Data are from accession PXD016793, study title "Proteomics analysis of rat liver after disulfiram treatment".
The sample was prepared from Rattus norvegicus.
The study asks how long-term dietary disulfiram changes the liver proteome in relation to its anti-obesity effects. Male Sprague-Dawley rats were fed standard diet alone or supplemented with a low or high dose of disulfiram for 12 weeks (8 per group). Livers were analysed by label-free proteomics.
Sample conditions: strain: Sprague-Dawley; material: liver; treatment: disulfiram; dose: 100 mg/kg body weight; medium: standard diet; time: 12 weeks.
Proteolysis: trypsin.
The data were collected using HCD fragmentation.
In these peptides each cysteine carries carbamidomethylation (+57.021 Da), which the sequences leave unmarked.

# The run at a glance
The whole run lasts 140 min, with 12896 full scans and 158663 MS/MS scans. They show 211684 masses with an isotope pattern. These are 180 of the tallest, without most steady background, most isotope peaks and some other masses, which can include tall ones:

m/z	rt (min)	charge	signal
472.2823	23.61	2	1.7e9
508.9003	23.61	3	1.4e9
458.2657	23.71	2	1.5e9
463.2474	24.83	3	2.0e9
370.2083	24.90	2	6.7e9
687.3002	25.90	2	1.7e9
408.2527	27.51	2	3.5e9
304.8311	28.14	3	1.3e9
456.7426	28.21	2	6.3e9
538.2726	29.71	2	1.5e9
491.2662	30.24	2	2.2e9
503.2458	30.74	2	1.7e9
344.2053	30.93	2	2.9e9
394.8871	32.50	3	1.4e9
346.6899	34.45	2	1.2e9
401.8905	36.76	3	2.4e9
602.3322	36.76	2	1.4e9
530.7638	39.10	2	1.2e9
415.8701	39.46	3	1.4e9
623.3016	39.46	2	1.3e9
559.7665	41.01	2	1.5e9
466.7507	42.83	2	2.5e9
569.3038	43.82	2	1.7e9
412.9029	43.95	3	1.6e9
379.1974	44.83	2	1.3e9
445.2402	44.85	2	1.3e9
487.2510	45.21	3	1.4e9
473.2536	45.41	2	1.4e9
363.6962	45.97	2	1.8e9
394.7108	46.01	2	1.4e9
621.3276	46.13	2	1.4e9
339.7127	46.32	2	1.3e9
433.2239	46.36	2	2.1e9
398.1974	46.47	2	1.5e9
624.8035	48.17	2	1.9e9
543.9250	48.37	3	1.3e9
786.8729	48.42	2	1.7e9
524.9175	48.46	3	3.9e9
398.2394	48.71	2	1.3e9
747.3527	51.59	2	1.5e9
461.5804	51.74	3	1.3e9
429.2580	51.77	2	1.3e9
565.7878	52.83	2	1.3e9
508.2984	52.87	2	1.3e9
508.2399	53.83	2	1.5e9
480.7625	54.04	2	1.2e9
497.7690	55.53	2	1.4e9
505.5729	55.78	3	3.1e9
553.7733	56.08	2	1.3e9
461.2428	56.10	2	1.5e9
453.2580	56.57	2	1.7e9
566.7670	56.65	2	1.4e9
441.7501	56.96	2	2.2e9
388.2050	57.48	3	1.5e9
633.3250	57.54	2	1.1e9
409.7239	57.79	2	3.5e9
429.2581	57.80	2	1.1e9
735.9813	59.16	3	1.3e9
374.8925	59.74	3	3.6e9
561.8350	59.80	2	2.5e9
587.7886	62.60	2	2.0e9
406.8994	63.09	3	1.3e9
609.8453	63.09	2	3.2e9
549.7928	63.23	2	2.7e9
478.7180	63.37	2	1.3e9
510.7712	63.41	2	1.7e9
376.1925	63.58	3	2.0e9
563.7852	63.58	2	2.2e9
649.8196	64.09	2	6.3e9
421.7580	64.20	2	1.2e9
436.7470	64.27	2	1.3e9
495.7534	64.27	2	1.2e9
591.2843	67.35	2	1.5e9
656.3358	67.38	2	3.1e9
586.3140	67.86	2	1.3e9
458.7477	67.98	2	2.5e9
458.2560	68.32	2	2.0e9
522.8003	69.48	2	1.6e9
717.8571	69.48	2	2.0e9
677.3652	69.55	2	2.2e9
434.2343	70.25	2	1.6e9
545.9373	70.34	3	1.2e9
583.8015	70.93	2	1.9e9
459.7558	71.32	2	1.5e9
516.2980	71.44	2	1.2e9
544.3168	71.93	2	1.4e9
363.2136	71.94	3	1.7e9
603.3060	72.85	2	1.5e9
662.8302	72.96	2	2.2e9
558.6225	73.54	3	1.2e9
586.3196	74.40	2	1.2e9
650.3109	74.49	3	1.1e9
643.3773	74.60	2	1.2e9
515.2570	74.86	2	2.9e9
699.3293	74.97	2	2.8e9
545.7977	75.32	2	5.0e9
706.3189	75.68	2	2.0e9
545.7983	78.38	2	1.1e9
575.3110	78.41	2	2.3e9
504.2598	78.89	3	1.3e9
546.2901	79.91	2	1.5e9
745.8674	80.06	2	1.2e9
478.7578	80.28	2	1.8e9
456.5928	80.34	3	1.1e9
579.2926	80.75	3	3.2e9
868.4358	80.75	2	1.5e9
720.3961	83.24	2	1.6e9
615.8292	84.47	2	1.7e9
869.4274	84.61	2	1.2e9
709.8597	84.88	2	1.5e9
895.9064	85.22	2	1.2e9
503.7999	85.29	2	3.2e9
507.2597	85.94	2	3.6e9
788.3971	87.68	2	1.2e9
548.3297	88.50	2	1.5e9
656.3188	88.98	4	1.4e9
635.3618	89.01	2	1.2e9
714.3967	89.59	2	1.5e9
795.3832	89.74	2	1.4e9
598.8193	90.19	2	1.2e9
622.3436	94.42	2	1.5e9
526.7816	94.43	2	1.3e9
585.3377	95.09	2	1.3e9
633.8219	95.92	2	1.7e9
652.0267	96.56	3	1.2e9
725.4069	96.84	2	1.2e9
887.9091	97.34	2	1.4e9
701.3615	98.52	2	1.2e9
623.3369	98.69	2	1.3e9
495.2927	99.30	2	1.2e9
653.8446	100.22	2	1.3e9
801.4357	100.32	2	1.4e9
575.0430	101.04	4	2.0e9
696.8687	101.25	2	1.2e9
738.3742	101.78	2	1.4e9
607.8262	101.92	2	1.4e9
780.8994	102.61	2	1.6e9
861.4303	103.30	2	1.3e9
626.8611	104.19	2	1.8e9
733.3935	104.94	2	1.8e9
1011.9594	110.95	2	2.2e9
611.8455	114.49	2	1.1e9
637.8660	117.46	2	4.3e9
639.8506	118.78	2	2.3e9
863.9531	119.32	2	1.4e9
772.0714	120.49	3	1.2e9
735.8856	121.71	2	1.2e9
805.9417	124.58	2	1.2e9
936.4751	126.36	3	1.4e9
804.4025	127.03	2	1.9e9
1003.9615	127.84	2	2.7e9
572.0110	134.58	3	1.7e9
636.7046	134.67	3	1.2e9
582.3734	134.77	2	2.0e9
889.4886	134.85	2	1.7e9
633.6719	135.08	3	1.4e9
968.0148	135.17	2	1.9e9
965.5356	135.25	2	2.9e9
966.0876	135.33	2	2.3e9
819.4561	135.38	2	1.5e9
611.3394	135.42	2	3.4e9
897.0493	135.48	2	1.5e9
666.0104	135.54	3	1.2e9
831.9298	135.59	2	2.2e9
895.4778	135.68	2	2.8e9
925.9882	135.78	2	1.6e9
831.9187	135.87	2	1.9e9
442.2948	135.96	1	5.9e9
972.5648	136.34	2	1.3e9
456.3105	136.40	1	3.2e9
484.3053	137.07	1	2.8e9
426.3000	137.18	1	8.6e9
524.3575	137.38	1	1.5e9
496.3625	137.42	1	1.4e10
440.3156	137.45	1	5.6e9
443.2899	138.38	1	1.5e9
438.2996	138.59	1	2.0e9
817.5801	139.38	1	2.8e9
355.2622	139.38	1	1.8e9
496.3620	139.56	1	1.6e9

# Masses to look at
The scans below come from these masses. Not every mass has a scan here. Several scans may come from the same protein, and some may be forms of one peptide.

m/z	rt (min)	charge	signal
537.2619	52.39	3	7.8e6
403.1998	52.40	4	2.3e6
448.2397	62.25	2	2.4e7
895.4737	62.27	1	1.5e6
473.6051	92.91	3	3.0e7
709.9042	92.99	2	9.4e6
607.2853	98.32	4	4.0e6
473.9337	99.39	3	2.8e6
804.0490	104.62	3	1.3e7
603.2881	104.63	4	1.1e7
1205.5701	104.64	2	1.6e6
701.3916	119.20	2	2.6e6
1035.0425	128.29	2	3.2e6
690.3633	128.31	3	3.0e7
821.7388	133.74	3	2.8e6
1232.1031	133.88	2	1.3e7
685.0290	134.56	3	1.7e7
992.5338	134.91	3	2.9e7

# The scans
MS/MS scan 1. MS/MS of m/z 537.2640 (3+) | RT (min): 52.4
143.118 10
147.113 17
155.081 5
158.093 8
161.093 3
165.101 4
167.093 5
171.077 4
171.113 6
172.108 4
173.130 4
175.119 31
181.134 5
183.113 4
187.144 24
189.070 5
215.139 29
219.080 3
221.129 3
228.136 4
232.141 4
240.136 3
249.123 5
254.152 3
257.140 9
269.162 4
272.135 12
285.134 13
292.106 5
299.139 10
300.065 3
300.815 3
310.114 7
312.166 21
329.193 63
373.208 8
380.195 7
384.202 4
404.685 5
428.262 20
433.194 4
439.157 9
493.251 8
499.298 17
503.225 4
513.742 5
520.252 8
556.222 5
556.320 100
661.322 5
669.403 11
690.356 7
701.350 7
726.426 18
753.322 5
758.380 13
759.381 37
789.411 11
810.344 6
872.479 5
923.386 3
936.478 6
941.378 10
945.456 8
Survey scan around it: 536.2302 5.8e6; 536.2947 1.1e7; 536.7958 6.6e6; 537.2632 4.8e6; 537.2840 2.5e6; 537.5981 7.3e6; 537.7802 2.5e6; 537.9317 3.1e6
Candidate: GDHEKGEMGLGAVPGR (0.99)
Fragment assignments: 143.118 = internal GL-CO | 155.081 = internal PG | 158.093 = y1-NH3 | 165.101 = y3^2+ | 171.113 = internal GL | 175.119 = y1 | 189.070 = internal MG | 228.136 = internal GLG | 232.141 = y2 | 254.152 = internal VPG | 292.106 = b3-H2O | 310.114 = b3 | 312.166 = y3-NH3 | 329.193 = y3 | 428.262 = y4 | 439.157 = b4 | 499.298 = y5 | 556.320 = y6 | 669.403 = y7 | 726.426 = y8 | 753.322 = b7 | 941.378 = b9

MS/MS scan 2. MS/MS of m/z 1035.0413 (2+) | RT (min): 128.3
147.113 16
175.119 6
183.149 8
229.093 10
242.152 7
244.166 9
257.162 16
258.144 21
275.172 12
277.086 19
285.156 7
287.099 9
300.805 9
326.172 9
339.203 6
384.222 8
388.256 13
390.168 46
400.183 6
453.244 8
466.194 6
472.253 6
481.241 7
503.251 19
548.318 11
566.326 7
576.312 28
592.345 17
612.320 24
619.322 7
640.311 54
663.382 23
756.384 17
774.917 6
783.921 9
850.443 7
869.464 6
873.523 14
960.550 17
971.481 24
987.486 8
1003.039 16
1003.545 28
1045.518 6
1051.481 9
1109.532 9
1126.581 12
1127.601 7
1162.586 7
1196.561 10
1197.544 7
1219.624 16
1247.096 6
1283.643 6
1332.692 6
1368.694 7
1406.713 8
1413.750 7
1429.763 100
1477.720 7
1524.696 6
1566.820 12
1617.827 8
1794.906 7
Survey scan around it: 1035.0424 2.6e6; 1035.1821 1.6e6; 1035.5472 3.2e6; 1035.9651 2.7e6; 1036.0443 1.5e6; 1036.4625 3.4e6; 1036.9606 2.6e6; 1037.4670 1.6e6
Candidate: M(+15.99)ELLHPLGSDSPIAGFLQK (0.99)
Fragment assignments: 147.113 = y1 | 242.152 = internal LQ | 257.162 = y2-H2O | 258.144 = y2-NH3 | 275.172 = y2 | 277.086 = b2 | 326.172 = b3-CH4SO | 339.203 = internal PIAG | 388.256 = y3 | 390.168 = b3 | 503.251 = b4 | 576.312 = b5-CH4SO | 592.345 = y5 | 612.320 = a5 | 640.311 = b5 | 663.382 = y6 | 774.917 = y15-H2O^2+ | 783.921 = y15^2+ | 850.443 = b7 | 873.523 = y8 | 960.550 = y9 | 1003.039 = parent-CH4SO^2+ | 1003.545 = parent-CH4SO^2+ M+1 | 1109.532 = b10 | 1196.561 = b11 | 1219.624 = y12 | 1332.692 = y13 | 1406.713 = b13 | 1429.763 = y14 | 1477.720 = b14 | 1566.820 = y15 | 1617.827 = b16-CH4SO | 1794.906 = b17

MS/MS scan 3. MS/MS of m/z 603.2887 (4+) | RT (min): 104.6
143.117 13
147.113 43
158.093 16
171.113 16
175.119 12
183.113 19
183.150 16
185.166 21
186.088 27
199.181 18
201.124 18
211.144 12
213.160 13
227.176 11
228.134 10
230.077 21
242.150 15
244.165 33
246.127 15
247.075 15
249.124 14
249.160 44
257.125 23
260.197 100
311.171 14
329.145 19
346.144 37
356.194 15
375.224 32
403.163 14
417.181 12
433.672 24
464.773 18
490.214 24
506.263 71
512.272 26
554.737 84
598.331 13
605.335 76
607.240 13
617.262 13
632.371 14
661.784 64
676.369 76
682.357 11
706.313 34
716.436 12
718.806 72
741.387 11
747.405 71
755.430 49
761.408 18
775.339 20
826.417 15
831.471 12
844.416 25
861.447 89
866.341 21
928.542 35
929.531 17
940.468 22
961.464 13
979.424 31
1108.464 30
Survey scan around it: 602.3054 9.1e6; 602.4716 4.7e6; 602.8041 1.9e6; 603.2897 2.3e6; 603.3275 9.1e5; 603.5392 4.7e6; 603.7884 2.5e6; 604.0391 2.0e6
Candidate: AGGM(+15.99)HHVCIEVDNINAAVMDLK (0.99)
Fragment assignments: 143.117 = internal AV-CO | 147.113 = y1 | 158.093 = a3 | 171.113 = internal AV | 186.088 = b3 | 228.134 = internal NI | 230.077 = internal DN | 242.150 = internal AAV | 247.075 = internal MD | 257.125 = internal NAA | 260.197 = y2 | 329.145 = internal VDN | 346.144 = internal VMD | 356.194 = internal NAAV | 375.224 = y3 | 403.163 = internal CIE | 417.181 = internal AVMD | 433.672 = b8^2+ | 490.214 = b9^2+ | 506.263 = y4 | 554.737 = b10^2+ | 605.335 = y5 | 607.240 = b6 | 661.784 = b12^2+ | 676.369 = y6 | 706.313 = b7 | 718.806 = b13^2+ | 747.405 = y7 | 844.416 = y8-NH3 | 861.447 = y8 | 866.341 = b8 | 979.424 = b9 | 1108.464 = b10

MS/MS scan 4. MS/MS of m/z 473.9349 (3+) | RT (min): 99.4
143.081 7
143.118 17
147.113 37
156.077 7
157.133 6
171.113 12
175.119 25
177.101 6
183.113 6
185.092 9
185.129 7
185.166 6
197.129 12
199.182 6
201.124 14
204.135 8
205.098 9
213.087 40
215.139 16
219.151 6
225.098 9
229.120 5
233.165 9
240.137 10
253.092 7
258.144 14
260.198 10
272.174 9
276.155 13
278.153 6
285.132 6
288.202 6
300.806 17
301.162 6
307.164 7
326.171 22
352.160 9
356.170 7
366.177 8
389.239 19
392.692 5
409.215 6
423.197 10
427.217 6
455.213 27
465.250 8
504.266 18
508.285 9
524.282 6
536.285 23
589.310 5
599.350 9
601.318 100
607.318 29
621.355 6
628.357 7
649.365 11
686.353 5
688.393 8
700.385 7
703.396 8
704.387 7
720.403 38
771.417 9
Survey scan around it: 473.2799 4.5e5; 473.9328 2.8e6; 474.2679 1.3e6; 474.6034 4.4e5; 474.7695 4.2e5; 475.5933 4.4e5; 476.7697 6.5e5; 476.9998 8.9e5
Candidate: LN(+0.98)HVAIAVPDLEK (0.95)
Fragment assignments: 143.118 = internal VA-CO | 147.113 = y1 | 157.133 = internal AI-CO | 171.113 = internal VA | 185.092 = internal PD-CO | 185.129 = internal AI | 197.129 = internal VP | 201.124 = a2 | 213.087 = internal PD | 225.098 = internal N(+0.98)H-CO | 229.120 = b2 | 253.092 = internal N(+0.98)H | 258.144 = y2-H2O | 276.155 = y2 | 301.162 = y5^2+ | 326.171 = internal PDL | 352.160 = internal N(+0.98)HV | 366.177 = b3 | 389.239 = y3 | 423.197 = internal N(+0.98)HVA | 455.213 = internal PDLE | 465.250 = b4 | 504.266 = y4 | 508.285 = a5 | 536.285 = b5 | 601.318 = y5 | 649.365 = b6 | 700.385 = y6 | 720.403 = b7 | 771.417 = y7

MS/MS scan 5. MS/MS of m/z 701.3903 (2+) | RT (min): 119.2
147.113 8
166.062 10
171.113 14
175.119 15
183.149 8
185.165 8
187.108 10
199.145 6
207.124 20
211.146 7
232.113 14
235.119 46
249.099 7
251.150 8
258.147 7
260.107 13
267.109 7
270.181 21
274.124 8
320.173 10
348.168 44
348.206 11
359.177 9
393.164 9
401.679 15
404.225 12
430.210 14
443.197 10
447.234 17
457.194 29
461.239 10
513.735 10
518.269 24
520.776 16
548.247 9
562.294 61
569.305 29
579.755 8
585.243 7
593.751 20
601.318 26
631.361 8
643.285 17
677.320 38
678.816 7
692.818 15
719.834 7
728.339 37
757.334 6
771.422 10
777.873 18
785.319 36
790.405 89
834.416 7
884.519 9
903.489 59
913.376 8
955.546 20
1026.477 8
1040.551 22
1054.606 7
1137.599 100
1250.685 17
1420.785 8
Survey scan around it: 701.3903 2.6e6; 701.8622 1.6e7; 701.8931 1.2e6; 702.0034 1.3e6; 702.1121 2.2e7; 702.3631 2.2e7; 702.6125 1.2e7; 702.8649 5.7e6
Against scan 4, the neutral mass is about 18.02 Da lighter. Shared peaks include that scan's y1, y5 and y7. Shifted by that mass: scan 4's b3 to 348.168, b4 to 447.234, b5 to 518.269, b6 to 631.361.
Candidate: LN(-17.03)HVAIAVPDLEK (0.70); or something else (0.30)
Fragment assignments: 147.113 = y1 | 258.147 = y2-H2O | 320.173 = a3 | 348.168 = b3 | 430.210 = b4-NH3 | 447.234 = b4 | 518.269 = b5 | 601.318 = y5 | 631.361 = b6 | 771.422 = y7 | 884.519 = y8 | 955.546 = y9 | 1054.606 = y10

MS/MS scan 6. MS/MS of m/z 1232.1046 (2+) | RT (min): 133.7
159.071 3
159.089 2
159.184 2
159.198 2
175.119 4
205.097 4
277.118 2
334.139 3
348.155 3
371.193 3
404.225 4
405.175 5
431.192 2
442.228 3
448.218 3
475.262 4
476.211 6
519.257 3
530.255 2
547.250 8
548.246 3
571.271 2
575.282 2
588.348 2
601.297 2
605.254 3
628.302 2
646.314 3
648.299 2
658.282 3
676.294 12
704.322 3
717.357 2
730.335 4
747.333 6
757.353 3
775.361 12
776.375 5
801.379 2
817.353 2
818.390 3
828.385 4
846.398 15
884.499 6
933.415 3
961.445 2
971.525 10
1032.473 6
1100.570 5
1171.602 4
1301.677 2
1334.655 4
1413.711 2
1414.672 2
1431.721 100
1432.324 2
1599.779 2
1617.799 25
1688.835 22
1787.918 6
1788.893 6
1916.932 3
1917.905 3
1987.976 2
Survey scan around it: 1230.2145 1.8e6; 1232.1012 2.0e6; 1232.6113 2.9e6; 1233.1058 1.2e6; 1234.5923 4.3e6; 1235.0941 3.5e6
Candidate: AGFEAAEVAWPYAESPQALASAAR (0.99)
Fragment assignments: 175.119 = y1 | 205.097 = internal GF | 277.118 = internal FE | 334.139 = internal GFE | 348.155 = internal FEA | 371.193 = internal AAEV | 404.225 = y4 | 405.175 = b4 | 448.218 = a5 | 475.262 = y5 | 476.211 = b5 | 519.257 = a6 | 547.250 = b6 | 588.348 = y6 | 648.299 = a7 | 658.282 = b7-H2O | 676.294 = b7 | 757.353 = b8-H2O | 775.361 = b8 | 828.385 = b9-H2O | 846.398 = b9 | 884.499 = y9 | 971.525 = y10 | 1032.473 = b10 | 1100.570 = y11 | 1171.602 = y12 | 1334.655 = y13 | 1413.711 = y14-H2O | 1431.721 = y14 | 1599.779 = y15-H2O | 1617.799 = y15 | 1688.835 = y16 | 1787.918 = y17 | 1916.932 = y18 | 1987.976 = y19

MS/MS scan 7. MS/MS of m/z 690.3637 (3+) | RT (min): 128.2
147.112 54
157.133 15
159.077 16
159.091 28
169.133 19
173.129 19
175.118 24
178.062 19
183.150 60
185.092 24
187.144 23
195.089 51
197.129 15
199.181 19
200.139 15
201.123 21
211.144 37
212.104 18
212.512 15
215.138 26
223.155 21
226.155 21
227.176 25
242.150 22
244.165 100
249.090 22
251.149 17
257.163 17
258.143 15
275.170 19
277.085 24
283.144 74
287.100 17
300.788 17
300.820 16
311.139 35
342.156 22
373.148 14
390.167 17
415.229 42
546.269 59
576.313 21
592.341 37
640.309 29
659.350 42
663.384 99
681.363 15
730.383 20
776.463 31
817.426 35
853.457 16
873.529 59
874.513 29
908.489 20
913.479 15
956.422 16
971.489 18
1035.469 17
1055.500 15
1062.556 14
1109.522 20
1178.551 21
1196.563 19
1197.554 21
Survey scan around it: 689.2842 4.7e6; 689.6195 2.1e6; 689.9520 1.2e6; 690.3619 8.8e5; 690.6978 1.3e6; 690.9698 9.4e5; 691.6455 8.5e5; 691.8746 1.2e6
The same neutral mass as scan 2, at another charge and at about the same time. Shared peaks include scan 2's b5, b10, b11, y1, y2, y5, y6 and y8.
Candidate: M(+15.99)ELLHPLGSDSPIAGFLQK (0.99)
Fragment assignments: 147.112 = y1 | 242.150 = internal IAG | 249.090 = a2 | 258.143 = y2-NH3 | 275.170 = y2 | 277.085 = b2 | 390.167 = b3 | 546.269 = b10-H2O^2+ | 576.313 = b5-CH4SO | 592.341 = y5 | 640.309 = b5 | 663.384 = y6 | 776.463 = y7 | 873.529 = y8 | 1109.522 = b10 | 1178.551 = b11-H2O | 1196.563 = b11

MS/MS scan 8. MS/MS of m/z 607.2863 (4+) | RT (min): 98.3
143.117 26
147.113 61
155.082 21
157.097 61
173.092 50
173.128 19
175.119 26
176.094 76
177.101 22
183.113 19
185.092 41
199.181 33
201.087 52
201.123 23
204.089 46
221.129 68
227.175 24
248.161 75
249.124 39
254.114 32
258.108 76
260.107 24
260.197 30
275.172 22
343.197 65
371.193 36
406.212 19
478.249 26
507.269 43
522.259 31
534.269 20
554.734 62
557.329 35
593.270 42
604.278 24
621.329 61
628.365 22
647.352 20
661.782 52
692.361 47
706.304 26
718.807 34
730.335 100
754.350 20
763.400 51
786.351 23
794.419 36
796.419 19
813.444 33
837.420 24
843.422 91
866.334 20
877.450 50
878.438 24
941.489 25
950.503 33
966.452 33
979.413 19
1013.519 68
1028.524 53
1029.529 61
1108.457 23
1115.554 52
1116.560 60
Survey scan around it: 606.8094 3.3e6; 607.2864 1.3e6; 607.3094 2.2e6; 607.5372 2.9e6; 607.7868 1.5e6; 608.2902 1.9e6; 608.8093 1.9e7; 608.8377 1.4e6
Against scan 3, the neutral mass is about 15.99 Da heavier. Shared peaks include that scan's b8, b9, b10, b10^2+, b12^2+, b13^2+, y1 and y2. Shifted by that mass: that scan's y4 to 522.259, y5 to 621.329, y6 to 692.361, y7 to 763.400, y8 to 877.450.
Candidate: AGGM(+15.99)HHVCIEVDNINAAVM(+15.99)DLK (0.99)
Fragment assignments: 147.113 = y1 | 260.197 = y2 | 522.259 = y4 | 554.734 = b10^2+ | 557.329 = y5-CH4SO | 604.278 = b11^2+ | 621.329 = y5 | 628.365 = y6-CH4SO | 661.782 = b12^2+ | 692.361 = y6 | 706.304 = b7 | 718.807 = b13^2+ | 763.400 = y7 | 813.444 = y8-CH4SO | 866.334 = b8 | 877.450 = y8 | 979.413 = b9 | 1108.457 = b10

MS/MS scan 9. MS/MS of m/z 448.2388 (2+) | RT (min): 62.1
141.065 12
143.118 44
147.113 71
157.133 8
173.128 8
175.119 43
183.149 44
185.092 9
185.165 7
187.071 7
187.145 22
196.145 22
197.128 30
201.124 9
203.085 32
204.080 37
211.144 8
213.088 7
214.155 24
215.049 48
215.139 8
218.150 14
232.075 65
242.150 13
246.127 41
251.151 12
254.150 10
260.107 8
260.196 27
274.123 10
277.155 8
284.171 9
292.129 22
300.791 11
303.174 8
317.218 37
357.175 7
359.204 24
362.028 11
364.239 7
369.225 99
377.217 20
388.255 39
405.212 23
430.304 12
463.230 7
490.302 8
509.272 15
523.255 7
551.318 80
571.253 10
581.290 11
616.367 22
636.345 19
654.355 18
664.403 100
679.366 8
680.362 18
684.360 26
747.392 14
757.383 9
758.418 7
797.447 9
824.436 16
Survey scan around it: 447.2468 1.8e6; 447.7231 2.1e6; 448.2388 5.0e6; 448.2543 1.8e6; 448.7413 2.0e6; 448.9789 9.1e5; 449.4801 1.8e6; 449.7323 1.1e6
Candidate: ACLYAGIK (0.99)
Fragment assignments: 147.113 = y1 | 204.080 = a2 | 232.075 = b2 | 242.150 = internal AGI | 260.196 = y2 | 292.129 = internal YAG | 317.218 = y3 | 388.255 = y4 | 405.212 = internal LYAG | 551.318 = y5 | 664.403 = y6 | 824.436 = y7

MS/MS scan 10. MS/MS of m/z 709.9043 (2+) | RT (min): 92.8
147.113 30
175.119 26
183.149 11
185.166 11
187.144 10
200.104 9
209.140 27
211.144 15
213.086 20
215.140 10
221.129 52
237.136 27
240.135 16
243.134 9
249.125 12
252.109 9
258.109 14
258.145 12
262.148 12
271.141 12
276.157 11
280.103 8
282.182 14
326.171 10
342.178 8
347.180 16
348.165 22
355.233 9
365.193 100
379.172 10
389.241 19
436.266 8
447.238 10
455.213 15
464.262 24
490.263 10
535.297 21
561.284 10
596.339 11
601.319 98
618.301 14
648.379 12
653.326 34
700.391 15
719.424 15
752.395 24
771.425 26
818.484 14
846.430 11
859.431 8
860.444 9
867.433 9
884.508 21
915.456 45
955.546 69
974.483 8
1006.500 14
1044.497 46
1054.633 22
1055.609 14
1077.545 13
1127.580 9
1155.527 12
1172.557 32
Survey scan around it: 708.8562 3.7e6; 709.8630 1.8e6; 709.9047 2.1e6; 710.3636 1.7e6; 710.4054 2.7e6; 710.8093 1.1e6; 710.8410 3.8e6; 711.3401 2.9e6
Compared with scan 4, the neutral mass is about 0.99 Da lighter. Recurring here: scan 4's y1, y2, y3, y5, y6 and y7. Shifted by that mass: scan 4's b3 to 365.193, b4 to 464.262, b5 to 535.297, b6 to 648.379, b7 to 719.424.
Candidate: LNHVAIAVPDLEK (0.99)
Fragment assignments: 147.113 = y1 | 209.140 = internal HV-CO | 213.086 = internal PD | 215.140 = internal LE-CO | 237.136 = internal HV | 243.134 = internal LE | 252.109 = internal NH | 258.145 = y2-H2O | 276.157 = y2 | 326.171 = internal PDL | 342.178 = y6-NH3^2+ | 347.180 = b3-H2O | 348.165 = b3-NH3 | 355.233 = internal VAIA | 365.193 = b3 | 389.241 = y3 | 436.266 = a4 | 447.238 = b4-NH3 | 455.213 = internal PDLE | 464.262 = b4 | 535.297 = b5 | 596.339 = y11^2+ | 601.319 = y5 | 648.379 = b6 | 700.391 = y6 | 719.424 = b7 | 771.425 = y7 | 818.484 = b8 | 884.508 = y8 | 955.546 = y9
Further peaks fit a co-eluting peptide: TFQEYVYEVSR (2+), giving 175.119 = y1 | 249.125 = b2 | 490.263 = y4 | 653.326 = y5 | 752.395 = y6 | 915.456 = y7 | 1044.497 = y8 | 1172.557 = y9

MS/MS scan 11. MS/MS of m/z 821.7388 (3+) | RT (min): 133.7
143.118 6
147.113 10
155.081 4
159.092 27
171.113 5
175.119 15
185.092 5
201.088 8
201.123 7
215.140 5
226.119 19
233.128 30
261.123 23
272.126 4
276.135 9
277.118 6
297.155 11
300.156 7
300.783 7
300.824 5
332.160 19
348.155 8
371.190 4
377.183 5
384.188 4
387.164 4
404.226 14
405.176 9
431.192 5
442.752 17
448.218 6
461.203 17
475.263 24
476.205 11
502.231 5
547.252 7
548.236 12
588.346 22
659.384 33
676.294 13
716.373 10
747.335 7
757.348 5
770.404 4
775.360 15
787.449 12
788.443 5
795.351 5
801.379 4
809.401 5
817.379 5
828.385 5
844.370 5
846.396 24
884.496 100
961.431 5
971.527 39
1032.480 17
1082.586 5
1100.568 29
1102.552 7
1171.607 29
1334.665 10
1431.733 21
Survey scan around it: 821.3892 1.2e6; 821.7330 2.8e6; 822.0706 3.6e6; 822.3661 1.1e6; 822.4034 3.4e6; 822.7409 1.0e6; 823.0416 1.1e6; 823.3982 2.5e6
The same neutral mass as scan 6, in a different charge state and at about the same time. Recurring here: scan 6's y5, y6, y9, y10, y11, y12, y13 and y14.
Candidate: AGFEAAEVAWPYAESPQALASAAR (0.99)
Fragment assignments: 143.118 = internal VA-CO | 159.092 = Imm-W | 171.113 = internal VA | 175.119 = y1 | 185.092 = internal SP | 201.088 = internal EA | 226.119 = internal PQ | 233.128 = internal PY-CO | 261.123 = internal PY | 272.126 = internal EAA | 276.135 = b3 | 277.118 = internal FE | 297.155 = internal PQA | 300.156 = internal AEV | 332.160 = internal PYA | 348.155 = internal FEA | 371.190 = internal AAEV | 377.183 = a4 | 384.188 = internal SPQA | 387.164 = b4-H2O | 404.226 = y4 | 405.176 = b4 | 442.752 = y9^2+ | 461.203 = internal PYAE | 475.263 = y5 | 547.252 = b6 | 548.236 = internal PYAES | 588.346 = y6 | 659.384 = y7 | 676.294 = b7 | 716.373 = y14^2+ | 757.348 = b8-H2O | 775.360 = b8 | 787.449 = y8 | 809.401 = y15^2+ | 828.385 = b9-H2O | 846.396 = b9 | 884.496 = y9 | 971.527 = y10 | 1032.480 = b10 | 1100.568 = y11 | 1171.607 = y12 | 1334.665 = y13 | 1431.733 = y14

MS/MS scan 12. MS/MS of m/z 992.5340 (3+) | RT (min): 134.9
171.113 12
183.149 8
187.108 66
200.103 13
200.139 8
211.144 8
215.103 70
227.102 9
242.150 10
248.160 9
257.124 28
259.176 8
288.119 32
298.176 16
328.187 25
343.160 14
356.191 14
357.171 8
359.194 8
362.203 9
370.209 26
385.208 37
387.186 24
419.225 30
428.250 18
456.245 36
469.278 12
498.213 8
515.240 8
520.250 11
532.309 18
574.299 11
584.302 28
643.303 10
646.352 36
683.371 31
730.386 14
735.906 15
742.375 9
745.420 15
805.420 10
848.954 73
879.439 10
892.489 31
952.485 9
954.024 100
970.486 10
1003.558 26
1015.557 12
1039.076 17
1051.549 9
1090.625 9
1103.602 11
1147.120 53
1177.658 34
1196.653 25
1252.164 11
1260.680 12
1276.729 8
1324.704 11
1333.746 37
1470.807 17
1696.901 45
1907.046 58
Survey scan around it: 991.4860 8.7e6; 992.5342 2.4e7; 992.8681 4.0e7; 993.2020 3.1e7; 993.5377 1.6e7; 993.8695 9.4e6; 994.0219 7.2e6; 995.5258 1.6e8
Candidate: DVLGAQVSEAVPLPEHGVSVVFVNLGNTK (0.99)
Fragment assignments: 171.113 = internal LG | 183.149 = internal PL-CO | 187.108 = a2 | 200.103 = internal AQ | 211.144 = internal PL | 215.103 = b2 | 227.102 = internal PE | 242.150 = internal LGA | 248.160 = y2 | 257.124 = internal GAQ | 288.119 = internal SEA | 328.187 = b3 | 356.191 = internal GAQV | 362.203 = y3 | 370.209 = internal LGAQ | 385.208 = b4 | 387.186 = internal VSEA | 419.225 = y4 | 428.250 = a5 | 456.245 = b5 | 520.250 = internal PEHGV | 532.309 = y5 | 574.299 = internal PLPEH | 584.302 = b6 | 646.352 = y6 | 683.371 = b7 | 735.906 = y14^2+ | 745.420 = y7 | 848.954 = y16^2+ | 892.489 = y8 | 954.024 = y18^2+ | 970.486 = b10 | 1003.558 = y19^2+ | 1039.076 = y20^2+ | 1051.549 = b11-H2O | 1090.625 = y10 | 1103.602 = y21^2+ | 1147.120 = y22^2+ | 1177.658 = y11 | 1196.653 = y23^2+ | 1252.164 = y24-NH3^2+ | 1260.680 = y24^2+ | 1276.729 = y12 | 1324.704 = y26^2+ | 1333.746 = y13 | 1470.807 = y14 | 1696.901 = y16 | 1907.046 = y18

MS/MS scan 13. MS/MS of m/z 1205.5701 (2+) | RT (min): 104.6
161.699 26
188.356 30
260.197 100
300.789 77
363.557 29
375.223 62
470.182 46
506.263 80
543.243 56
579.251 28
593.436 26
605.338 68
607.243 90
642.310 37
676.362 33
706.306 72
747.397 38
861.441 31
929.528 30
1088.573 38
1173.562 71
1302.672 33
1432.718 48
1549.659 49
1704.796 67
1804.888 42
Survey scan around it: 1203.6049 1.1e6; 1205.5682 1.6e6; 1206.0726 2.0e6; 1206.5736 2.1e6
Same neutral mass as scan 3, in a different charge state and at about the same time. The peaks in common include that scan's b7, y2, y3, y4, y5, y6, y7 and y8.
Candidate: AGGM(+15.99)HHVCIEVDNINAAVMDLK (0.99)
Fragment assignments: 260.197 = y2 | 375.223 = y3 | 470.182 = b5 | 506.263 = y4 | 543.243 = b6-CH4SO | 605.338 = y5 | 607.243 = b6 | 642.310 = b7-CH4SO | 676.362 = y6 | 706.306 = b7 | 747.397 = y7 | 861.441 = y8 | 1088.573 = y10 | 1173.562 = parent-CH4SO^2+ | 1302.672 = y12 | 1549.659 = b14 | 1704.796 = y15

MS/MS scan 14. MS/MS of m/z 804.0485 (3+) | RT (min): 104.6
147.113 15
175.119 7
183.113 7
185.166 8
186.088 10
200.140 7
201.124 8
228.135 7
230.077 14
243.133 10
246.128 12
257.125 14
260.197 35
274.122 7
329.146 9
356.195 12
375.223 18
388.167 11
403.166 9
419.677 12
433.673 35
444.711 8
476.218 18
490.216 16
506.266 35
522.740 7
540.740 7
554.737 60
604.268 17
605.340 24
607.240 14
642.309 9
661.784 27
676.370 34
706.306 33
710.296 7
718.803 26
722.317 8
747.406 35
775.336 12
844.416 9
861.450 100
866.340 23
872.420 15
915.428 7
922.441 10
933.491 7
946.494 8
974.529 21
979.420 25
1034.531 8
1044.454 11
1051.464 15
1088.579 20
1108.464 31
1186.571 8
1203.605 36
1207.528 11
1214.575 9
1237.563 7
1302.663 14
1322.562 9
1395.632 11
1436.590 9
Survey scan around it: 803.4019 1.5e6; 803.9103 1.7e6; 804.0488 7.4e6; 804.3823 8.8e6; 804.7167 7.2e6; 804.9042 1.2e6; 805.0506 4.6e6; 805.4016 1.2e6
The same neutral mass as scan 13, in a different charge state and at about the same time. The peaks in common include scan 13's y3, y4, y5, y6, y7, y8, y10 and y12.
Candidate: AGGM(+15.99)HHVCIEVDNINAAVMDLK (0.99)
Fragment assignments: 147.113 = y1 | 186.088 = b3 | 200.140 = internal NI-CO | 228.135 = internal NI | 230.077 = internal DN | 243.133 = internal IE | 246.128 = internal CI-CO | 257.125 = internal NAA | 260.197 = y2 | 274.122 = internal CI | 329.146 = internal VDN | 356.195 = internal NAAV | 375.223 = y3 | 403.166 = internal CIE | 433.673 = b8^2+ | 490.216 = b9^2+ | 506.266 = y4 | 554.737 = b10^2+ | 604.268 = b11^2+ | 605.340 = y5 | 607.240 = b6 | 642.309 = b7-CH4SO | 661.784 = b12^2+ | 676.370 = y6 | 706.306 = b7 | 710.296 = b13-NH3^2+ | 718.803 = b13^2+ | 747.406 = y7 | 844.416 = y8-NH3 | 861.450 = y8 | 866.340 = b8 | 915.428 = b9-CH4SO | 974.529 = y9 | 979.420 = b9 | 1088.579 = y10 | 1108.464 = b10 | 1186.571 = y11-NH3 | 1203.605 = y11 | 1207.528 = b11 | 1302.663 = y12 | 1322.562 = b12 | 1436.590 = b13

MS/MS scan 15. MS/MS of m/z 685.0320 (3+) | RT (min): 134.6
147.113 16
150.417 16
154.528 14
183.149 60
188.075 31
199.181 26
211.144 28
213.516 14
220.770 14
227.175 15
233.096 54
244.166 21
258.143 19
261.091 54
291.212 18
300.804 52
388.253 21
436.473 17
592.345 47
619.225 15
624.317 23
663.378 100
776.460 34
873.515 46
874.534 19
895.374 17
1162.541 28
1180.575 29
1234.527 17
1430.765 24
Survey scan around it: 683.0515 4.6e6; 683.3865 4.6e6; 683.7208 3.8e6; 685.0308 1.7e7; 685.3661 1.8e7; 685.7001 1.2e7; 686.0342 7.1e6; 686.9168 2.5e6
Against scan 2, the neutral mass is about 15.99 Da lighter. Shared peaks include scan 2's y1, y3, y5, y6 and y8. Moved by the same mass: that scan's b2 to 261.091, b5 to 624.317, b11 to 1180.575.
Candidate: MELLHPLGSDSPIAGFLQK (0.90)
Fragment assignments: 147.113 = y1 | 183.149 = internal PL-CO | 199.181 = internal LL-CO | 211.144 = internal PL | 227.175 = internal LL | 233.096 = a2 | 258.143 = y2-NH3 | 261.091 = b2 | 388.253 = y3 | 592.345 = y5 | 624.317 = b5 | 663.378 = y6 | 776.460 = y7 | 873.515 = y8 | 1162.541 = b11-H2O | 1180.575 = b11

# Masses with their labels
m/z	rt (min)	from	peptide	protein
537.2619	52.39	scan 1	GDHEKGEMGLGAVPGR	Hyi
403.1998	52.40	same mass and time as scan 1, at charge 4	GDHEKGEMGLGAVPGR	Hyi
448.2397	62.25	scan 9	ACLYAGIK	Glul
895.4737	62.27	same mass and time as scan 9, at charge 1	ACLYAGIK	Glul
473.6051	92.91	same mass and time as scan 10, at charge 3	LNHVAIAVPDLEK	Mcee
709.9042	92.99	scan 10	LNHVAIAVPDLEK	Mcee
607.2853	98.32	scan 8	AGGM(+15.99)HHVCIEVDNINAAVM(+15.99)DLK	Mcee
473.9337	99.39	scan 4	LN(+0.98)HVAIAVPDLEK	Mcee
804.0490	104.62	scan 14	AGGM(+15.99)HHVCIEVDNINAAVMDLK	Mcee
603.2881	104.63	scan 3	AGGM(+15.99)HHVCIEVDNINAAVMDLK	Mcee
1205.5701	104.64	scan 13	AGGM(+15.99)HHVCIEVDNINAAVMDLK	Mcee
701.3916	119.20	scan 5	LN(-17.03)HVAIAVPDLEK (uncertain)	Mcee, if the peptide is right
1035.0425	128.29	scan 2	M(+15.99)ELLHPLGSDSPIAGFLQK	Mcee
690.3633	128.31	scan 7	M(+15.99)ELLHPLGSDSPIAGFLQK	Mcee
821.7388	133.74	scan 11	AGFEAAEVAWPYAESPQALASAAR	Hyi
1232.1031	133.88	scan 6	AGFEAAEVAWPYAESPQALASAAR	Hyi
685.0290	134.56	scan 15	MELLHPLGSDSPIAGFLQK	Mcee
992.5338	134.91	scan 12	DVLGAQVSEAVPLPEHGVSVVFVNLGNTK	Mcee

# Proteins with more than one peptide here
- Scans 1, 6 and 11: 2 peptides of Putative hydroxypyruvate isomerase (Hyi, F1LZJ4). These scans cover residues 30-53 and 67-82 of its 277 residues.
- Scans 2, 3, 4, 7, 8, 10, 12, 13, 14 and 15: 4 peptides of Methylmalonyl CoA epimerase (Mcee, A0A8I6AMQ5). These scans cover residues 110-122, 129-176 and 179-200 of its 238 residues. Scan 5 may belong here too.